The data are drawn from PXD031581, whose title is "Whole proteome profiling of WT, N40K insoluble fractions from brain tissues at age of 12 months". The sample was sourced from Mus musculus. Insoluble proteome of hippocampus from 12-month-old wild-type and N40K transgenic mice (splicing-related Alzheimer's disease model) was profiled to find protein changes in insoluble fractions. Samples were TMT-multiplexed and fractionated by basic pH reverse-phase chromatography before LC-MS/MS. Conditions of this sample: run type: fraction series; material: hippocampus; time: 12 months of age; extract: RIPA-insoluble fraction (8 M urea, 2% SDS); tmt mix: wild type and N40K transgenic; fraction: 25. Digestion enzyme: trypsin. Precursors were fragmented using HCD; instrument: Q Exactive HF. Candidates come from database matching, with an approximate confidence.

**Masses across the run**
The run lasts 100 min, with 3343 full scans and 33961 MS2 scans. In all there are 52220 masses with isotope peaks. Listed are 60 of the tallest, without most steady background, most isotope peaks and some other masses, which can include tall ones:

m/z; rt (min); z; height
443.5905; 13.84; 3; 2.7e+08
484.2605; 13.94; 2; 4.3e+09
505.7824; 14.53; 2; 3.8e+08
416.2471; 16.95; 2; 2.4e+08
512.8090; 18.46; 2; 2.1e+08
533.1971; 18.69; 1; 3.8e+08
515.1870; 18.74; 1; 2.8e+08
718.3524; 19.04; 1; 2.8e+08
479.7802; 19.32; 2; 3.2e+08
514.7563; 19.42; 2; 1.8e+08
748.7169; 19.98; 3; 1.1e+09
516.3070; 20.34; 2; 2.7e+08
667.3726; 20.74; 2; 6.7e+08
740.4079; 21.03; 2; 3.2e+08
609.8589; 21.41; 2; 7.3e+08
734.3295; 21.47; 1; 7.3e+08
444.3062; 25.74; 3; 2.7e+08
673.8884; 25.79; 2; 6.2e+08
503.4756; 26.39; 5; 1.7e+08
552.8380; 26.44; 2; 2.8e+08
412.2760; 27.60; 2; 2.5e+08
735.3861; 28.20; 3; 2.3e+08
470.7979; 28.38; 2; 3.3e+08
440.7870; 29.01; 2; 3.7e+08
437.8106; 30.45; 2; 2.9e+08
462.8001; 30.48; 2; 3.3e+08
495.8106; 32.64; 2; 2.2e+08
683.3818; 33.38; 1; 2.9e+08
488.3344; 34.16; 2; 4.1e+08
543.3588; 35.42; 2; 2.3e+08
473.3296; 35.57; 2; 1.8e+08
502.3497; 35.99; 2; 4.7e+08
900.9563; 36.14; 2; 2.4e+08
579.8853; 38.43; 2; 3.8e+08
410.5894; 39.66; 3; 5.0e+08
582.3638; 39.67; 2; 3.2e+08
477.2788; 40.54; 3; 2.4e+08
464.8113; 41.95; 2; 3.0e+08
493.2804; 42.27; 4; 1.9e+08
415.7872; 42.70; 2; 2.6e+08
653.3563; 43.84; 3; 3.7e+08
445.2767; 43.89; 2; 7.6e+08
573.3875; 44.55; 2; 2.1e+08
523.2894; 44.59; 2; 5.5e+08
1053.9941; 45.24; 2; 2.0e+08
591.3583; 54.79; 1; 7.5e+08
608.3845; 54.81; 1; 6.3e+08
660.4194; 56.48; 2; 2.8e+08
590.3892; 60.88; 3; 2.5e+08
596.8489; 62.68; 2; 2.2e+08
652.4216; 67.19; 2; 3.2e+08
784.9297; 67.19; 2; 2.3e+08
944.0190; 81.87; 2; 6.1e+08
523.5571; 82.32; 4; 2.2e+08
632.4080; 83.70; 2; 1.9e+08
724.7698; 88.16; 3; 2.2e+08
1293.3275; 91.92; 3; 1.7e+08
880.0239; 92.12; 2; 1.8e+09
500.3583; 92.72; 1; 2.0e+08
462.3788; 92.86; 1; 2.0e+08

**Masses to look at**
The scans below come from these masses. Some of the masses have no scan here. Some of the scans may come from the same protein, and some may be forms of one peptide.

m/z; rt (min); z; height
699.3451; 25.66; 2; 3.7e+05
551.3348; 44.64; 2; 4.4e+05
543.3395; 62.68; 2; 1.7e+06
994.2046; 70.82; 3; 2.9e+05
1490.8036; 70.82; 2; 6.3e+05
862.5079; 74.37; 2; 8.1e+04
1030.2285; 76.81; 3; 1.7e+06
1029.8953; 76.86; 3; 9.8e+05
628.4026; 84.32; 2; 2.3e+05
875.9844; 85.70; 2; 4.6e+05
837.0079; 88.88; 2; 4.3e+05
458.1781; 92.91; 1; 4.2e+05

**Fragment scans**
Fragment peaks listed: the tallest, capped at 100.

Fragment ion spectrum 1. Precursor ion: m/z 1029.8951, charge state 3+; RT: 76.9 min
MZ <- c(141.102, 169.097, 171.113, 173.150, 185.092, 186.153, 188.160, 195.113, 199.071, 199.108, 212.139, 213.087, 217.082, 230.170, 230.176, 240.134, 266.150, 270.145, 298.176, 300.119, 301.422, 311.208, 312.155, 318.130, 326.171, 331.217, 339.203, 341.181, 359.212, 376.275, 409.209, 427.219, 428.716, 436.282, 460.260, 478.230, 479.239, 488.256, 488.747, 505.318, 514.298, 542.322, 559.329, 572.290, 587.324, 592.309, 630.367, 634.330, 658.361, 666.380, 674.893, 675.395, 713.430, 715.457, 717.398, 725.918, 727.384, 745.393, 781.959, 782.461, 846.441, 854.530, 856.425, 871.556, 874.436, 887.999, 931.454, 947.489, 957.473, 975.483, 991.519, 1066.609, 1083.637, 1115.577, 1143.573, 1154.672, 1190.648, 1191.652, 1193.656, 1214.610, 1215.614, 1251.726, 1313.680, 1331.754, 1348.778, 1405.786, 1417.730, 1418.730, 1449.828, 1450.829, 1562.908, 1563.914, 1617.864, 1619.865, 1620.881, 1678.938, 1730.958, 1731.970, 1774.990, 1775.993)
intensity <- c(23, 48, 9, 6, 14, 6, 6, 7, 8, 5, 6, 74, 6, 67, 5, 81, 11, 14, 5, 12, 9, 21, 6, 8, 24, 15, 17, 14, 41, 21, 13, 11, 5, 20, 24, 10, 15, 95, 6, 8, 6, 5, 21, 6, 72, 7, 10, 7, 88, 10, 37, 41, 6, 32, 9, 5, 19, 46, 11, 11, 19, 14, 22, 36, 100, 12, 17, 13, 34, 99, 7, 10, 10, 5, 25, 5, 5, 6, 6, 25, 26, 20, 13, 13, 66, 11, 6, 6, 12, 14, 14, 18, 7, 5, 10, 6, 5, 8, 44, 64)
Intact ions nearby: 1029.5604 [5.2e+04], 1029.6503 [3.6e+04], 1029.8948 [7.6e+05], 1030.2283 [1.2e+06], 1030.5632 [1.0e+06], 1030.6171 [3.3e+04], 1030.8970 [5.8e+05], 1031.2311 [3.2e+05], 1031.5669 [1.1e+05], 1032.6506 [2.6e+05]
Candidate peptides:
1) [+229.1629]-EEVASETPAAVPDITPPAPDRPIEK[+229.1629] | very strong
From: Protein CASC3 (Casc3, Q8K3W3)
Peak labels: 141.102 is internal PA-CO, 169.097 is internal PA, 171.113 is internal VA, 185.092 is internal PD-CO, 195.113 is internal PP, 199.071 is internal SE-H2O, 199.108 is internal TP, 213.087 is internal PD, 217.082 is internal SE, 230.170 is whole tag, 240.134 is internal PAA, 266.150 is internal PPA, 270.145 is internal TPA, 300.119 is internal SET-H2O, 312.155 is internal VPD, 318.130 is internal SET, 326.171 is internal PDI, 331.217 is a1, 339.203 is internal PAAV, 341.181 is internal TPAA, 359.212 is b1, 376.275 is y1, 427.219 is internal PDIT, 436.282 is y5^2, 460.260 is a2, 478.230 is internal PPAPD, 488.256 is b2, 505.318 is y2, 542.322 is y7^2, 559.329 is a3, 587.324 is b3, 630.367 is a4, 634.330 is internal PPAPDR, 658.361 is b4, 666.380 is y10-NH3^2, 674.893 is y10^2, 675.395 is y10^2+i, 715.457 is y4, 717.398 is a5, 727.384 is b5-H2O, 745.393 is b5, 781.959 is y12^2, 782.461 is y12^2+i, 846.441 is a6, 854.530 is y5-NH3, 856.425 is b6-H2O, 871.556 is y5, 874.436 is b6, 887.999 is y14^2, 947.489 is a7, 957.473 is b7-H2O, 975.483 is b7, 1066.609 is y7-NH3, 1083.637 is y7, 1115.577 is a9, 1143.573 is b9, 1154.672 is y8, 1214.610 is b10, 1215.614 is b10+i, 1251.726 is y9, 1313.680 is b11, 1331.754 is y10-NH3, 1348.778 is y10, 1449.828 is y11, 1450.829 is y11+i, 1562.908 is y12, 1563.914 is y12+i, 1774.990 is y14, 1775.993 is y14+i

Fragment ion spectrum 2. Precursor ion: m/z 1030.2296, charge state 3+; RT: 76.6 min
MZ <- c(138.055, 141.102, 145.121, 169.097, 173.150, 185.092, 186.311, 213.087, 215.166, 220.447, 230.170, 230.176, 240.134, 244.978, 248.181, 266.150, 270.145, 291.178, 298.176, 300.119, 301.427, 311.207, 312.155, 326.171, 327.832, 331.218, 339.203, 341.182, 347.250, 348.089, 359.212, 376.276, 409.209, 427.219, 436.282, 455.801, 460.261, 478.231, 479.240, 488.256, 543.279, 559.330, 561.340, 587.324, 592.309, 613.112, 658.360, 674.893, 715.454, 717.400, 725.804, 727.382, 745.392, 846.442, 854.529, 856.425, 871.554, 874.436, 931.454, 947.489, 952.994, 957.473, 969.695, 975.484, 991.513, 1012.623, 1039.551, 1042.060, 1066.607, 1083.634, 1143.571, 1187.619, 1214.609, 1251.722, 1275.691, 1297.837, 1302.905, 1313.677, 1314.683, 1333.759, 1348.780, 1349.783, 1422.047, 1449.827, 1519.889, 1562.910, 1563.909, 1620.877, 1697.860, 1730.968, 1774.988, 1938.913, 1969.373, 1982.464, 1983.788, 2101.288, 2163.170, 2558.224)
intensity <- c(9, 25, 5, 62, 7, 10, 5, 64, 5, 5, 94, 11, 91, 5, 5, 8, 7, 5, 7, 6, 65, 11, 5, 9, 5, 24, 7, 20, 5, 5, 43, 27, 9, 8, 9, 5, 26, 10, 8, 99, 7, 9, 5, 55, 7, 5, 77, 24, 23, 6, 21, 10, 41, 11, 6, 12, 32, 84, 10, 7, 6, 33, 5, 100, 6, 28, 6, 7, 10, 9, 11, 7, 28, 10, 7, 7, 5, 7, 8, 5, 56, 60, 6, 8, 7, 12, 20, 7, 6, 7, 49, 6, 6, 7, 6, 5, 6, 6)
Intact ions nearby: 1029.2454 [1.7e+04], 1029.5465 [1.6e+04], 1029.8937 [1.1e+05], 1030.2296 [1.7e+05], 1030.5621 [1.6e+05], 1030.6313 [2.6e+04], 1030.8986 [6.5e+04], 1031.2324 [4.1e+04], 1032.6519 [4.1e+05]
Candidate peptides:
1) [+229.1629]-EEVASETPAAVPDITPPAPDRPIEK[+229.1629] via the M+1 peak | very strong
From: Protein CASC3 (Casc3, Q8K3W3)
Peak labels: 141.102 is internal PA-CO, 169.097 is internal PA, 185.092 is internal PD-CO, 213.087 is internal PD, 230.170 is whole tag, 240.134 is internal PAA, 266.150 is internal PPA, 270.145 is internal TPA, 312.155 is internal VPD, 326.171 is internal PDI, 331.218 is a1, 339.203 is internal PAAV, 341.182 is internal TPAA, 359.212 is b1, 376.276 is y1, 427.219 is internal PDIT, 436.282 is y5^2, 460.261 is a2, 478.231 is internal PPAPD, 488.256 is b2, 559.330 is a3, 587.324 is b3, 658.360 is b4, 674.893 is y10^2, 715.454 is y4, 717.400 is a5, 727.382 is b5-H2O, 745.392 is b5, 846.442 is a6, 854.529 is y5-NH3, 856.425 is b6-H2O, 871.554 is y5, 874.436 is b6, 947.489 is a7, 957.473 is b7-H2O, 975.484 is b7, 1066.607 is y7-NH3, 1083.634 is y7, 1143.571 is b9, 1214.609 is b10, 1251.722 is y9, 1313.677 is b11, 1314.683 is b11+i, 1348.780 is y10, 1349.783 is y10+i, 1449.827 is y11, 1562.910 is y12, 1563.909 is y12+i, 1774.988 is y14

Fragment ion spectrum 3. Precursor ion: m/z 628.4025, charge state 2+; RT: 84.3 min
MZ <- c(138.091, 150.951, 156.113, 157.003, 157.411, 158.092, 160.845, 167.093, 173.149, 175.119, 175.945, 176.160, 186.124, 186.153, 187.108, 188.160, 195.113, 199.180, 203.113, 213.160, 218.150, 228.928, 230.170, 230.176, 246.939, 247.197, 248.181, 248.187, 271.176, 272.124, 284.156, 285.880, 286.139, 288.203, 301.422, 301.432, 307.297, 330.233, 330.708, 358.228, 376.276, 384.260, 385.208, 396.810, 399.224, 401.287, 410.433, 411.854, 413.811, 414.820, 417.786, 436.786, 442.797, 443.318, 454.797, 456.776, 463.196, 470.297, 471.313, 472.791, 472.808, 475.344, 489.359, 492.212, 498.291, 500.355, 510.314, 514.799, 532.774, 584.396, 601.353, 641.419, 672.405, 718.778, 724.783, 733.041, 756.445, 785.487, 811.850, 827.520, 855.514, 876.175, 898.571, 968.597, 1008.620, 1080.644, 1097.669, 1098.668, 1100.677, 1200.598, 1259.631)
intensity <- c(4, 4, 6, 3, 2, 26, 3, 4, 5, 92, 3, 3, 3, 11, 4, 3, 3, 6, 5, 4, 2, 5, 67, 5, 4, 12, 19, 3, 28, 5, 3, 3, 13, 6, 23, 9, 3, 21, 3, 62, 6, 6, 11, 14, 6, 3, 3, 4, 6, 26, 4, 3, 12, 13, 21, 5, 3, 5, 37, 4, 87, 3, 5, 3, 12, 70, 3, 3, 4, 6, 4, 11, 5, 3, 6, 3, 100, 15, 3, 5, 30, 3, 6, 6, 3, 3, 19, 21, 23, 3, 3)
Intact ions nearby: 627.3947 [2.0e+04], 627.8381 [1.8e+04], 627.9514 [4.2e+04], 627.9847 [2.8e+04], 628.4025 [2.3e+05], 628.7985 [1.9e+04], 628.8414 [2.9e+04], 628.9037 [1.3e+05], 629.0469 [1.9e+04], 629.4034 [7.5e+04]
Candidate peptides:
1) [+229.1629]-QILGDVLLR | very strong
From: Nephrocystin-1 (Nphp1, Q9QY53)
Peak labels: 158.092 is y1-NH3, 175.119 is y1, 213.160 is internal VL, 230.170 is whole tag, 271.176 is y2-NH3, 272.124 is internal GDV, 286.139 is internal LGD, 288.203 is y2, 330.233 is a1, 358.228 is b1, 384.260 is y3-NH3, 385.208 is internal LGDV, 399.224 is internal ILGD, 401.287 is y3, 443.318 is a2, 471.313 is b2, 500.355 is y4, 584.396 is b3, 641.419 is b4, 672.405 is y6, 756.445 is b5, 785.487 is y7, 827.520 is a6, 855.514 is b6, 898.571 is y8, 968.597 is b7

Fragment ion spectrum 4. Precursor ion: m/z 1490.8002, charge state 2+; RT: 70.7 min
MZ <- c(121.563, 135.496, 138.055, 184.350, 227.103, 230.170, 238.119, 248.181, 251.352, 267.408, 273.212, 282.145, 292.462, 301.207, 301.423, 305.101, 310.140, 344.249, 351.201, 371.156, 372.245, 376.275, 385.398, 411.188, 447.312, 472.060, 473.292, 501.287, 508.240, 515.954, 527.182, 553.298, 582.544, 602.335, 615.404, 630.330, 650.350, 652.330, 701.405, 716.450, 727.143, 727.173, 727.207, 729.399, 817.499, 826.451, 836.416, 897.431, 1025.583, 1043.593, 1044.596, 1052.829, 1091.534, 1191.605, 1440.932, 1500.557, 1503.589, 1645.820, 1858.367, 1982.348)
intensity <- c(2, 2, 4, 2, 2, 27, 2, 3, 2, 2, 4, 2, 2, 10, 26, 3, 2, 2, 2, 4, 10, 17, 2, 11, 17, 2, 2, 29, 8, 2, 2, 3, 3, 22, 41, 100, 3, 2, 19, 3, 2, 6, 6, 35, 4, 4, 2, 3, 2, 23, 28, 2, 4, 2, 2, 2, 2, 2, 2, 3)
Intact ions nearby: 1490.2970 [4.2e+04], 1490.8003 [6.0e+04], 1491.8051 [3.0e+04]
Candidate peptides:
1) [+229.1629]-AAEEVPPPSEGLASTATVPETTPAAK[+229.1629] via the M+1 peak | strong
From: Protein CASC3 (Casc3, Q8K3W3)
Peak labels: 227.103 is internal PE, 230.170 is whole tag, 273.212 is a1, 282.145 is internal PPS, 301.207 is b1, 344.249 is a2, 371.156 is internal PSEG, 372.245 is b2, 376.275 is y1, 411.188 is internal PPSE, 447.312 is y2, 473.292 is a3, 501.287 is b3, 508.240 is internal PPPSE, 602.335 is a4, 615.404 is y4, 630.330 is b4, 701.405 is a5, 716.450 is y5, 729.399 is b5, 817.499 is y6, 826.451 is b6, 1025.583 is y8-H2O, 1043.593 is y8, 1044.596 is y8+i

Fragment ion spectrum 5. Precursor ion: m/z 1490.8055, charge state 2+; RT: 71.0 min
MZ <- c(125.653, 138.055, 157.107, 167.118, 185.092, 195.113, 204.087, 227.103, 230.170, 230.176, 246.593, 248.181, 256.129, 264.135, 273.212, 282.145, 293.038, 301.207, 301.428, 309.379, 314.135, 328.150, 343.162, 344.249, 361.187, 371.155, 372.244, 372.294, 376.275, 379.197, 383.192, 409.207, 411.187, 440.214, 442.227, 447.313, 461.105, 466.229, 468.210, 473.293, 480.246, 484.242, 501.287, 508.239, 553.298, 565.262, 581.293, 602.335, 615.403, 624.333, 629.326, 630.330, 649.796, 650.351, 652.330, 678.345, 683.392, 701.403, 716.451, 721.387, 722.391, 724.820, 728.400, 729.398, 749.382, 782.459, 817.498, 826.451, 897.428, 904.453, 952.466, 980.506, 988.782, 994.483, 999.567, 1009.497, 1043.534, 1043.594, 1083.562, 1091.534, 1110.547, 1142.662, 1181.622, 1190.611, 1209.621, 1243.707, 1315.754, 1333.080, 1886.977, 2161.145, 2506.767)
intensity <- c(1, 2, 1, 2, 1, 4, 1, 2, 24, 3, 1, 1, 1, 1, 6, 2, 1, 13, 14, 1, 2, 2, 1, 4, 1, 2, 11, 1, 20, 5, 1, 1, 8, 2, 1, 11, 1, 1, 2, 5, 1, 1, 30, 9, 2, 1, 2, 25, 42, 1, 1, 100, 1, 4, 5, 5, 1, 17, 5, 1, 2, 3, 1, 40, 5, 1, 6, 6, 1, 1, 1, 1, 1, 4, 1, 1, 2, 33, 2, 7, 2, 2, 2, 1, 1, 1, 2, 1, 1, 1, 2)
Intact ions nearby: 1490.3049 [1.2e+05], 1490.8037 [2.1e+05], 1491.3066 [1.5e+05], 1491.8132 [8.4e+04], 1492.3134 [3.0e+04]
Candidate peptides:
1) [+229.1629]-AAEEVPPPSEGLASTATVPETTPAAK[+229.1629] via the M+1 peak | very strong
From: Protein CASC3 (Casc3, Q8K3W3)
Peak labels: 167.118 is internal PP-CO, 185.092 is internal PS, 195.113 is internal PP, 227.103 is internal PE, 230.170 is whole tag, 264.135 is internal PPS-H2O, 273.212 is a1, 282.145 is internal PPS, 301.207 is b1, 314.135 is internal PSE, 328.150 is internal PET, 344.249 is a2, 371.155 is internal PSEG, 372.244 is b2, 376.275 is y1, 379.197 is internal PPPS, 411.187 is internal PPSE, 447.313 is y2, 468.210 is internal PPSEG, 473.293 is a3, 484.242 is internal PSEGL, 501.287 is b3, 508.239 is internal PPPSE, 565.262 is internal PPPSEG, 581.293 is internal PPSEGL, 602.335 is a4, 615.403 is y4, 630.330 is b4, 701.403 is a5, 716.451 is y5, 729.398 is b5, 817.498 is y6, 826.451 is b6, 1043.594 is y8, 1142.662 is y9, 1243.707 is y10

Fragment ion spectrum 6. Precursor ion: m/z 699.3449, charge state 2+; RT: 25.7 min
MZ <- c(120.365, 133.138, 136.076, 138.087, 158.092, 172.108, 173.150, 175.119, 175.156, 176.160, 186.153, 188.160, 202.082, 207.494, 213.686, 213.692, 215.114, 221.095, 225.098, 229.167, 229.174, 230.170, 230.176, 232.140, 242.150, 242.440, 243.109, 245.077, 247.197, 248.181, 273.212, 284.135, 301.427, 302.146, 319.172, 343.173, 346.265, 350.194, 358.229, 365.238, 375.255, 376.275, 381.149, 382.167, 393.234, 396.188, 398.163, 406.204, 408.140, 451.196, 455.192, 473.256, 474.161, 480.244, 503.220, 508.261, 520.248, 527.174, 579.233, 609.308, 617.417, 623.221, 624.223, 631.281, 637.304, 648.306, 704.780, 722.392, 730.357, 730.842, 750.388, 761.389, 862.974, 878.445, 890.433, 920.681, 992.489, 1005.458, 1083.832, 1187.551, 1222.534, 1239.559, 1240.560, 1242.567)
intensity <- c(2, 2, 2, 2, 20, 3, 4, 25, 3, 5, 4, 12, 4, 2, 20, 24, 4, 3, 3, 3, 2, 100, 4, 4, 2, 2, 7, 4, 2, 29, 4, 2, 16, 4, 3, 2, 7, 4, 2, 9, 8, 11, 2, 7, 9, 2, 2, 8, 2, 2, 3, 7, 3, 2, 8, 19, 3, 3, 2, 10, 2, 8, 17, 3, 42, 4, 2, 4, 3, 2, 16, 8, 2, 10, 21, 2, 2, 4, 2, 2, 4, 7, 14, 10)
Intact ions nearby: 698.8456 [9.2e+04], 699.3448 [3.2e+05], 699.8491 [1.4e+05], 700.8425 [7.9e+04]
Candidate peptides:
1) [+229.1629]-YDELQNSSGR | very strong
From: Protein furry homolog (Fry, E9Q8I9)
Peak labels: 136.076 is immonium Y, 158.092 is y1-NH3, 175.119 is y1, 215.114 is y2-NH3, 230.170 is whole tag, 232.140 is y2, 302.146 is y3-NH3, 319.172 is y3, 365.238 is a1, 393.234 is b1, 406.204 is y4, 503.220 is y5-NH3, 508.261 is b2, 520.248 is y5, 609.308 is a3, 631.281 is y6-NH3, 637.304 is b3, 648.306 is y6, 722.392 is a4, 750.388 is b4, 761.389 is y7, 878.445 is b5, 890.433 is y8, 992.489 is b6, 1005.458 is y9

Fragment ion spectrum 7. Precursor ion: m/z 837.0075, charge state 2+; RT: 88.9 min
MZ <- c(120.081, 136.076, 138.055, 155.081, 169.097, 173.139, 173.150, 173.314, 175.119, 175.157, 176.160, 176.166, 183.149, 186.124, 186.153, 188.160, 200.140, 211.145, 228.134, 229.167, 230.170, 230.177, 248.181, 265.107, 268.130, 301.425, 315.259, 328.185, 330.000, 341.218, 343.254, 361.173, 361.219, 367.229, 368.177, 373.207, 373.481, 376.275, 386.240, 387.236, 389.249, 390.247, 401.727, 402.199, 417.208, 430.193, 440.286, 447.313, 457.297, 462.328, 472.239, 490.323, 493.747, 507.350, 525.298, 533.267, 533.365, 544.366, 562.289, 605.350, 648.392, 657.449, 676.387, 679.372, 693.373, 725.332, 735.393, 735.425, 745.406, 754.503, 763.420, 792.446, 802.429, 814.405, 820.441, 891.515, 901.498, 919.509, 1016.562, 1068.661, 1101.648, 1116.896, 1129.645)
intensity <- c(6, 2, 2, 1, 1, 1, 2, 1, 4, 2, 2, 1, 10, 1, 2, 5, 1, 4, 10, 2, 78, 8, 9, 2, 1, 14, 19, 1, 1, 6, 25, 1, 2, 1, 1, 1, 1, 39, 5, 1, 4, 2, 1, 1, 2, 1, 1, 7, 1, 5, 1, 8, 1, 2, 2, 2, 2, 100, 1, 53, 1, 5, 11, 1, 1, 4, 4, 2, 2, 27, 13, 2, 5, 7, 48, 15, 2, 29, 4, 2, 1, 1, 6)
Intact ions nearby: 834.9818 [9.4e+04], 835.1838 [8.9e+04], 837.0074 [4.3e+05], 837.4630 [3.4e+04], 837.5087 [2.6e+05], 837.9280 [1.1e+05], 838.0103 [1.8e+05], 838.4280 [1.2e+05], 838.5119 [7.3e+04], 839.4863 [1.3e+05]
Candidate peptides:
1) [+229.1629]-LFDASGVPIPAK[+229.1629] | very strong
From: Nephrocystin-1 (Nphp1, Q9QY53)
Peak labels: 120.081 is immonium F, 169.097 is internal PA, 183.149 is internal PI-CO, 211.145 is internal PI, 230.170 is whole tag, 315.259 is a1, 343.254 is b1, 376.275 is y1, 447.313 is y2, 462.328 is a2, 490.323 is b2, 544.366 is y3, 605.350 is b3, 648.392 is a4, 657.449 is y4, 676.387 is b4, 735.425 is a5, 745.406 is b5-H2O, 754.503 is y5, 763.420 is b5, 792.446 is a6, 802.429 is b6-H2O, 820.441 is b6, 891.515 is a7, 901.498 is b7-H2O, 919.509 is b7, 1016.562 is b8, 1068.661 is y9, 1101.648 is a9, 1129.645 is b9

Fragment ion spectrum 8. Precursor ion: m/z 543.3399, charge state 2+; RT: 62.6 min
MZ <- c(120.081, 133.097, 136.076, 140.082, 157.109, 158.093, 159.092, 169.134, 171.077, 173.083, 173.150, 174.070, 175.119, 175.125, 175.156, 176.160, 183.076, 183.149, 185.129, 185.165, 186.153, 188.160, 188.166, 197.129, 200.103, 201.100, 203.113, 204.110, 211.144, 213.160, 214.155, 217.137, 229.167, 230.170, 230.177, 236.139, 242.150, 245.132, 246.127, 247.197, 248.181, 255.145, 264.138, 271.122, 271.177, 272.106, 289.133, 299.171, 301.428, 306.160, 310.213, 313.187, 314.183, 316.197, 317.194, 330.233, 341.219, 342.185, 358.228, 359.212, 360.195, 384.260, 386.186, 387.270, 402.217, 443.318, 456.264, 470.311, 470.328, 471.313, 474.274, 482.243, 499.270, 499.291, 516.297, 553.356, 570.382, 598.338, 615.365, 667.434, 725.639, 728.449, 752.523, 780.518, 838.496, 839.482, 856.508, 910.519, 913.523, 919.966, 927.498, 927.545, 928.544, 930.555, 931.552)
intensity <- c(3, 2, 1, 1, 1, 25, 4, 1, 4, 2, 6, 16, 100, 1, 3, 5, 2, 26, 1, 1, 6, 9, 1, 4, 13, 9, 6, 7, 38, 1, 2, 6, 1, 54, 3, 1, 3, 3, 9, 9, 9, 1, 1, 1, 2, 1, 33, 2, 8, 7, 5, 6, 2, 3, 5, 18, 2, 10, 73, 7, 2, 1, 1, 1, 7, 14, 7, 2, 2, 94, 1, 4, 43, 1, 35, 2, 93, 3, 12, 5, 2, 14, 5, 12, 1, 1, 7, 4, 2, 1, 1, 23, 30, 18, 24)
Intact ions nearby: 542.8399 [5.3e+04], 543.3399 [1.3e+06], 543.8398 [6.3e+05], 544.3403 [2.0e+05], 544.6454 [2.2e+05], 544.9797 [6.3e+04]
Candidate peptides:
1) [+229.1629]-QLVPLMR | very strong
From: Protein furry homolog (Fry, E9Q8I9)
Peak labels: 157.109 is y1-H2O, 158.093 is y1-NH3, 169.134 is internal VP-CO, 175.119 is y1, 183.149 is internal PL-CO, 185.165 is internal LV-CO, 197.129 is internal VP, 211.144 is internal PL, 213.160 is internal LV, 217.137 is internal LM-CO, 230.170 is whole tag, 245.132 is internal LM, 289.133 is y2-NH3, 306.160 is y2, 310.213 is internal LVP, 330.233 is a1, 342.185 is internal PLM, 358.228 is b1, 402.217 is y3-NH3, 443.318 is a2, 471.313 is b2, 499.270 is y4-NH3, 516.297 is y4, 553.356 is b3-NH3, 570.382 is b3, 598.338 is y5-NH3, 615.365 is y5, 667.434 is b4, 728.449 is y6, 752.523 is a5, 780.518 is b5

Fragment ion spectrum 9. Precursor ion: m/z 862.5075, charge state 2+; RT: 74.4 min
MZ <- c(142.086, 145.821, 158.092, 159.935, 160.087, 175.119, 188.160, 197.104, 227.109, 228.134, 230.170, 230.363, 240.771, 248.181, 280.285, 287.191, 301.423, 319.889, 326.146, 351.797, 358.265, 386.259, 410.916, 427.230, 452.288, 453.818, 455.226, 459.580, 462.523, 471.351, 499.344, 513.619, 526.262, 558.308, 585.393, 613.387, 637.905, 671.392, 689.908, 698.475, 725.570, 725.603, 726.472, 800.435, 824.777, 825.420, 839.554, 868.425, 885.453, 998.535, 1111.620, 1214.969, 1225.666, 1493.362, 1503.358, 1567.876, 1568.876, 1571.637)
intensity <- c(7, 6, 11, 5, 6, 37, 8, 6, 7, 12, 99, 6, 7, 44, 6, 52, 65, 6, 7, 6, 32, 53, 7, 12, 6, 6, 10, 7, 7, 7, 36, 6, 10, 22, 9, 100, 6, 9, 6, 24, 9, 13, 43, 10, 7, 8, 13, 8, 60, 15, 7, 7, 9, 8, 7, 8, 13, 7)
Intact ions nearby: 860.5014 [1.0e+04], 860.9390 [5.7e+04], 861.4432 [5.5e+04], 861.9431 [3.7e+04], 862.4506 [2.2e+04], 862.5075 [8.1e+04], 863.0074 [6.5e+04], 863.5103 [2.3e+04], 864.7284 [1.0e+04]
Candidate peptides:
1) [+229.1629]-GVINIIPGSGGVAGQR | strong
From: Mitochondrial 10-formyltetrahydrofolate dehydrogenase (Aldh1l2, Q8K009)
Peak labels: 158.092 is y1-NH3, 175.119 is y1, 228.134 is internal IN, 230.170 is whole tag, 287.191 is b1, 358.265 is a2, 386.259 is b2, 455.226 is internal PGSGGV, 471.351 is a3, 499.344 is b3, 585.393 is a4, 613.387 is b4, 698.475 is a5, 726.472 is b5, 839.554 is b6, 868.425 is y10-NH3, 885.453 is y10, 998.535 is y11, 1111.620 is y12, 1225.666 is y13

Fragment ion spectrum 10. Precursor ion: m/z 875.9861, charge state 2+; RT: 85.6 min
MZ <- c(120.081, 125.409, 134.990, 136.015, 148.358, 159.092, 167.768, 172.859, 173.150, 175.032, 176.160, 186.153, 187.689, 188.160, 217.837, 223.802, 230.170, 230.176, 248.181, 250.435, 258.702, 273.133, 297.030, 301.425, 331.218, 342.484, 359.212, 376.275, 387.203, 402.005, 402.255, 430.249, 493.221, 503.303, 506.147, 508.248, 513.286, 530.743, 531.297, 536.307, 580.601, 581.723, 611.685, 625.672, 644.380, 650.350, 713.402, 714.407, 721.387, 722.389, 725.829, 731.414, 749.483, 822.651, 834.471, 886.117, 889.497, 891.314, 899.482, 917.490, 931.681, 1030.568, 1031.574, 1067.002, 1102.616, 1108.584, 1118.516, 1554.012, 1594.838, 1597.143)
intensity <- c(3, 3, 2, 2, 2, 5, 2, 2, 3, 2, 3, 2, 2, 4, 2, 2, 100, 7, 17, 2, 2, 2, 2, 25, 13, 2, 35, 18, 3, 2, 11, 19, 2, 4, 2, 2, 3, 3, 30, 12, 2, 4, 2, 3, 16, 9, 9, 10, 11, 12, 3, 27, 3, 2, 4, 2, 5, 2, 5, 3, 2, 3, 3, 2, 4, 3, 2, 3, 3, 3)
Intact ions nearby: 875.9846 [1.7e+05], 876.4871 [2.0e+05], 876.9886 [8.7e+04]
Candidate peptides:
1) [+229.1629]-EATLSWLANC[+57.0215]K[+229.1629] | very strong
From: Protein furry homolog (Fry, E9Q8I9)
Peak labels: 159.092 is immonium W, 230.170 is whole tag, 331.218 is a1, 359.212 is b1, 376.275 is y1, 387.203 is internal LSW, 402.255 is a2, 430.249 is b2, 503.303 is a3, 513.286 is b3-H2O, 531.297 is b3, 536.307 is y2, 644.380 is b4, 650.350 is y3, 713.402 is b5-H2O, 721.387 is y4, 731.414 is b5, 834.471 is y5, 889.497 is a6, 899.482 is b6-H2O, 917.490 is b6, 1030.568 is b7, 1031.574 is b7+i

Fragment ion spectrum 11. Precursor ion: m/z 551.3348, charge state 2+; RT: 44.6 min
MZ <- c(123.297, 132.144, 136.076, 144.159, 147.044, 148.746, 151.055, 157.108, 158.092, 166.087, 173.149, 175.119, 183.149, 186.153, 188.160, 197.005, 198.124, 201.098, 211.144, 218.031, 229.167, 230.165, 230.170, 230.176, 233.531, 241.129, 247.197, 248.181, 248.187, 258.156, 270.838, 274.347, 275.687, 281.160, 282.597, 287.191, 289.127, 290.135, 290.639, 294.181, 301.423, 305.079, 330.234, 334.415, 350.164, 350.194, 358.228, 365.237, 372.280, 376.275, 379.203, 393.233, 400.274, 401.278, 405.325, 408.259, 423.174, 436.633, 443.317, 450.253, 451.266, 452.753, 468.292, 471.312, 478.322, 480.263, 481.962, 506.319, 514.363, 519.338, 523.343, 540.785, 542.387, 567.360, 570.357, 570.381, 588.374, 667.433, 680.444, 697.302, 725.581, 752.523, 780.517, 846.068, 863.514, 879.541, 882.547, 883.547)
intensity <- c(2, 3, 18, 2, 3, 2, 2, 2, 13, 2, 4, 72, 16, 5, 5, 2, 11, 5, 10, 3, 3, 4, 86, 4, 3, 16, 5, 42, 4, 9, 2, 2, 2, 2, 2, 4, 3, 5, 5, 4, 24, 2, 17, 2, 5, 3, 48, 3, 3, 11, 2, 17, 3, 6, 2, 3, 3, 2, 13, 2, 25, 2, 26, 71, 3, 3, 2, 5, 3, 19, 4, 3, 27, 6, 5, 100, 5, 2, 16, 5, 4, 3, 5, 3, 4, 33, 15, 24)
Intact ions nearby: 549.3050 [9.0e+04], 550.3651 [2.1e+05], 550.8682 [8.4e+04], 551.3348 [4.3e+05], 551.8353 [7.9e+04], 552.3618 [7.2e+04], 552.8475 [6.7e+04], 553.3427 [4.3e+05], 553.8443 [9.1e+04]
Against scan 8, the neutral mass is about 15.99 Da heavier. The peaks in common include that scan's b1, b2, b3, b4, b5 and y1.
Candidate peptides:
1) [+229.1629]-QLVPLM[+15.9949]R | strong
From: Protein furry homolog (Fry, E9Q8I9)
Peak labels: 157.108 is y1-H2O, 158.092 is y1-NH3, 175.119 is y1, 230.170 is whole tag, 258.156 is y2-CH4SO, 330.234 is a1, 358.228 is b1, 443.317 is a2, 468.292 is y4-CH4SO, 471.312 is b2, 519.338 is precursor-CH4SO^2, 542.387 is a3, 567.360 is y5-CH4SO, 570.381 is b3, 667.433 is b4, 680.444 is y6-CH4SO, 752.523 is a5, 780.517 is b5

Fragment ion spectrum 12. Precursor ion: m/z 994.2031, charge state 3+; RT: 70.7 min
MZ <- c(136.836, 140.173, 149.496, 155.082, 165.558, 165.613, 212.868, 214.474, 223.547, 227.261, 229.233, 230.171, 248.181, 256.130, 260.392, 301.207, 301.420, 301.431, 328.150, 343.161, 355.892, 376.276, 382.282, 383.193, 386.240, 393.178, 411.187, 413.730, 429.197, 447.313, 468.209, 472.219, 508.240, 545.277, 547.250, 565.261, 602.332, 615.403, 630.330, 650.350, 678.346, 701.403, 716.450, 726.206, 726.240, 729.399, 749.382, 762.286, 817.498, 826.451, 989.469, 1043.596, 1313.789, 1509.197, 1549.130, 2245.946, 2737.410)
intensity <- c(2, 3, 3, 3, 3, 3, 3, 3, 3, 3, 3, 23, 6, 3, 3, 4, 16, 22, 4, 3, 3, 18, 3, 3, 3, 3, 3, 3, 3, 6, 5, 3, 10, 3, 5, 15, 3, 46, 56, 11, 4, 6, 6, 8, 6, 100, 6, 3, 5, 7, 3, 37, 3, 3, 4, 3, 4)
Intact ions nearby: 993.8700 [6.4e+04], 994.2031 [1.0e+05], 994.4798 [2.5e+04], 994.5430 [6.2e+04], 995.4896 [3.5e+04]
Candidate peptides:
1) [+229.1629]-AAEEVPPPSEGLASTATVPETTPAAK[+229.1629] via the M+1 peak | strong
From: Protein CASC3 (Casc3, Q8K3W3)
Peak labels: 230.171 is whole tag, 301.207 is b1, 328.150 is internal PET, 376.276 is y1, 411.187 is internal PPSE, 429.197 is internal AEEV, 447.313 is y2, 468.209 is internal PPSEG, 508.240 is internal PPPSE, 565.261 is internal PPPSEG, 602.332 is a4, 615.403 is y4, 630.330 is b4, 701.403 is a5, 716.450 is y5, 729.399 is b5, 817.498 is y6, 826.451 is b6, 1043.596 is y8

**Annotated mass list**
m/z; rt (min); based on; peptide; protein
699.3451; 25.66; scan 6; [+229.1629]-YDELQNSSGR; Fry
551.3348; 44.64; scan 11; [+229.1629]-QLVPLM[+15.9949]R; Fry
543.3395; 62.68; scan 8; [+229.1629]-QLVPLMR; Fry
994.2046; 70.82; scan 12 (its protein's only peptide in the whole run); [+229.1629]-AAEEVPPPSEGLASTATVPETTPAAK[+229.1629] via the M+1 peak; Casc3 (rests on one peptide)
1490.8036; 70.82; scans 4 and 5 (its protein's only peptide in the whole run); [+229.1629]-AAEEVPPPSEGLASTATVPETTPAAK[+229.1629] via the M+1 peak; Casc3 (rests on one peptide)
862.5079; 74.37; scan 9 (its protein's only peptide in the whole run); [+229.1629]-GVINIIPGSGGVAGQR; Aldh1l2 (rests on one peptide)
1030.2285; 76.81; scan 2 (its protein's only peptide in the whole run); [+229.1629]-EEVASETPAAVPDITPPAPDRPIEK[+229.1629] via the M+1 peak; Casc3 (rests on one peptide)
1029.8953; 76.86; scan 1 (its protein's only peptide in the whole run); [+229.1629]-EEVASETPAAVPDITPPAPDRPIEK[+229.1629]; Casc3 (rests on one peptide)
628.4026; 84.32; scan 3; [+229.1629]-QILGDVLLR; Nphp1
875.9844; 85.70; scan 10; [+229.1629]-EATLSWLANC[+57.0215]K[+229.1629]; Fry
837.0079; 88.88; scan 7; [+229.1629]-LFDASGVPIPAK[+229.1629]; Nphp1
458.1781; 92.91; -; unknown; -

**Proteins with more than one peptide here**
- Scans 1, 2, 4, 5 and 12: 2 peptides of Protein CASC3 (Casc3, Q8K3W3). These scans cover residues 374-398 and 417-442 of its 698 residues.
- Scans 3 and 7: 2 peptides of Nephrocystin-1 (Nphp1, Q9QY53). These scans cover residues 450-461 and 541-549 of its 687 residues.
- Scans 6, 8, 10 and 11: 3 peptides of Protein furry homolog (Fry, E9Q8I9). These scans cover residues 970-976, 2352-2361 and 2798-2808 of its 3020 residues.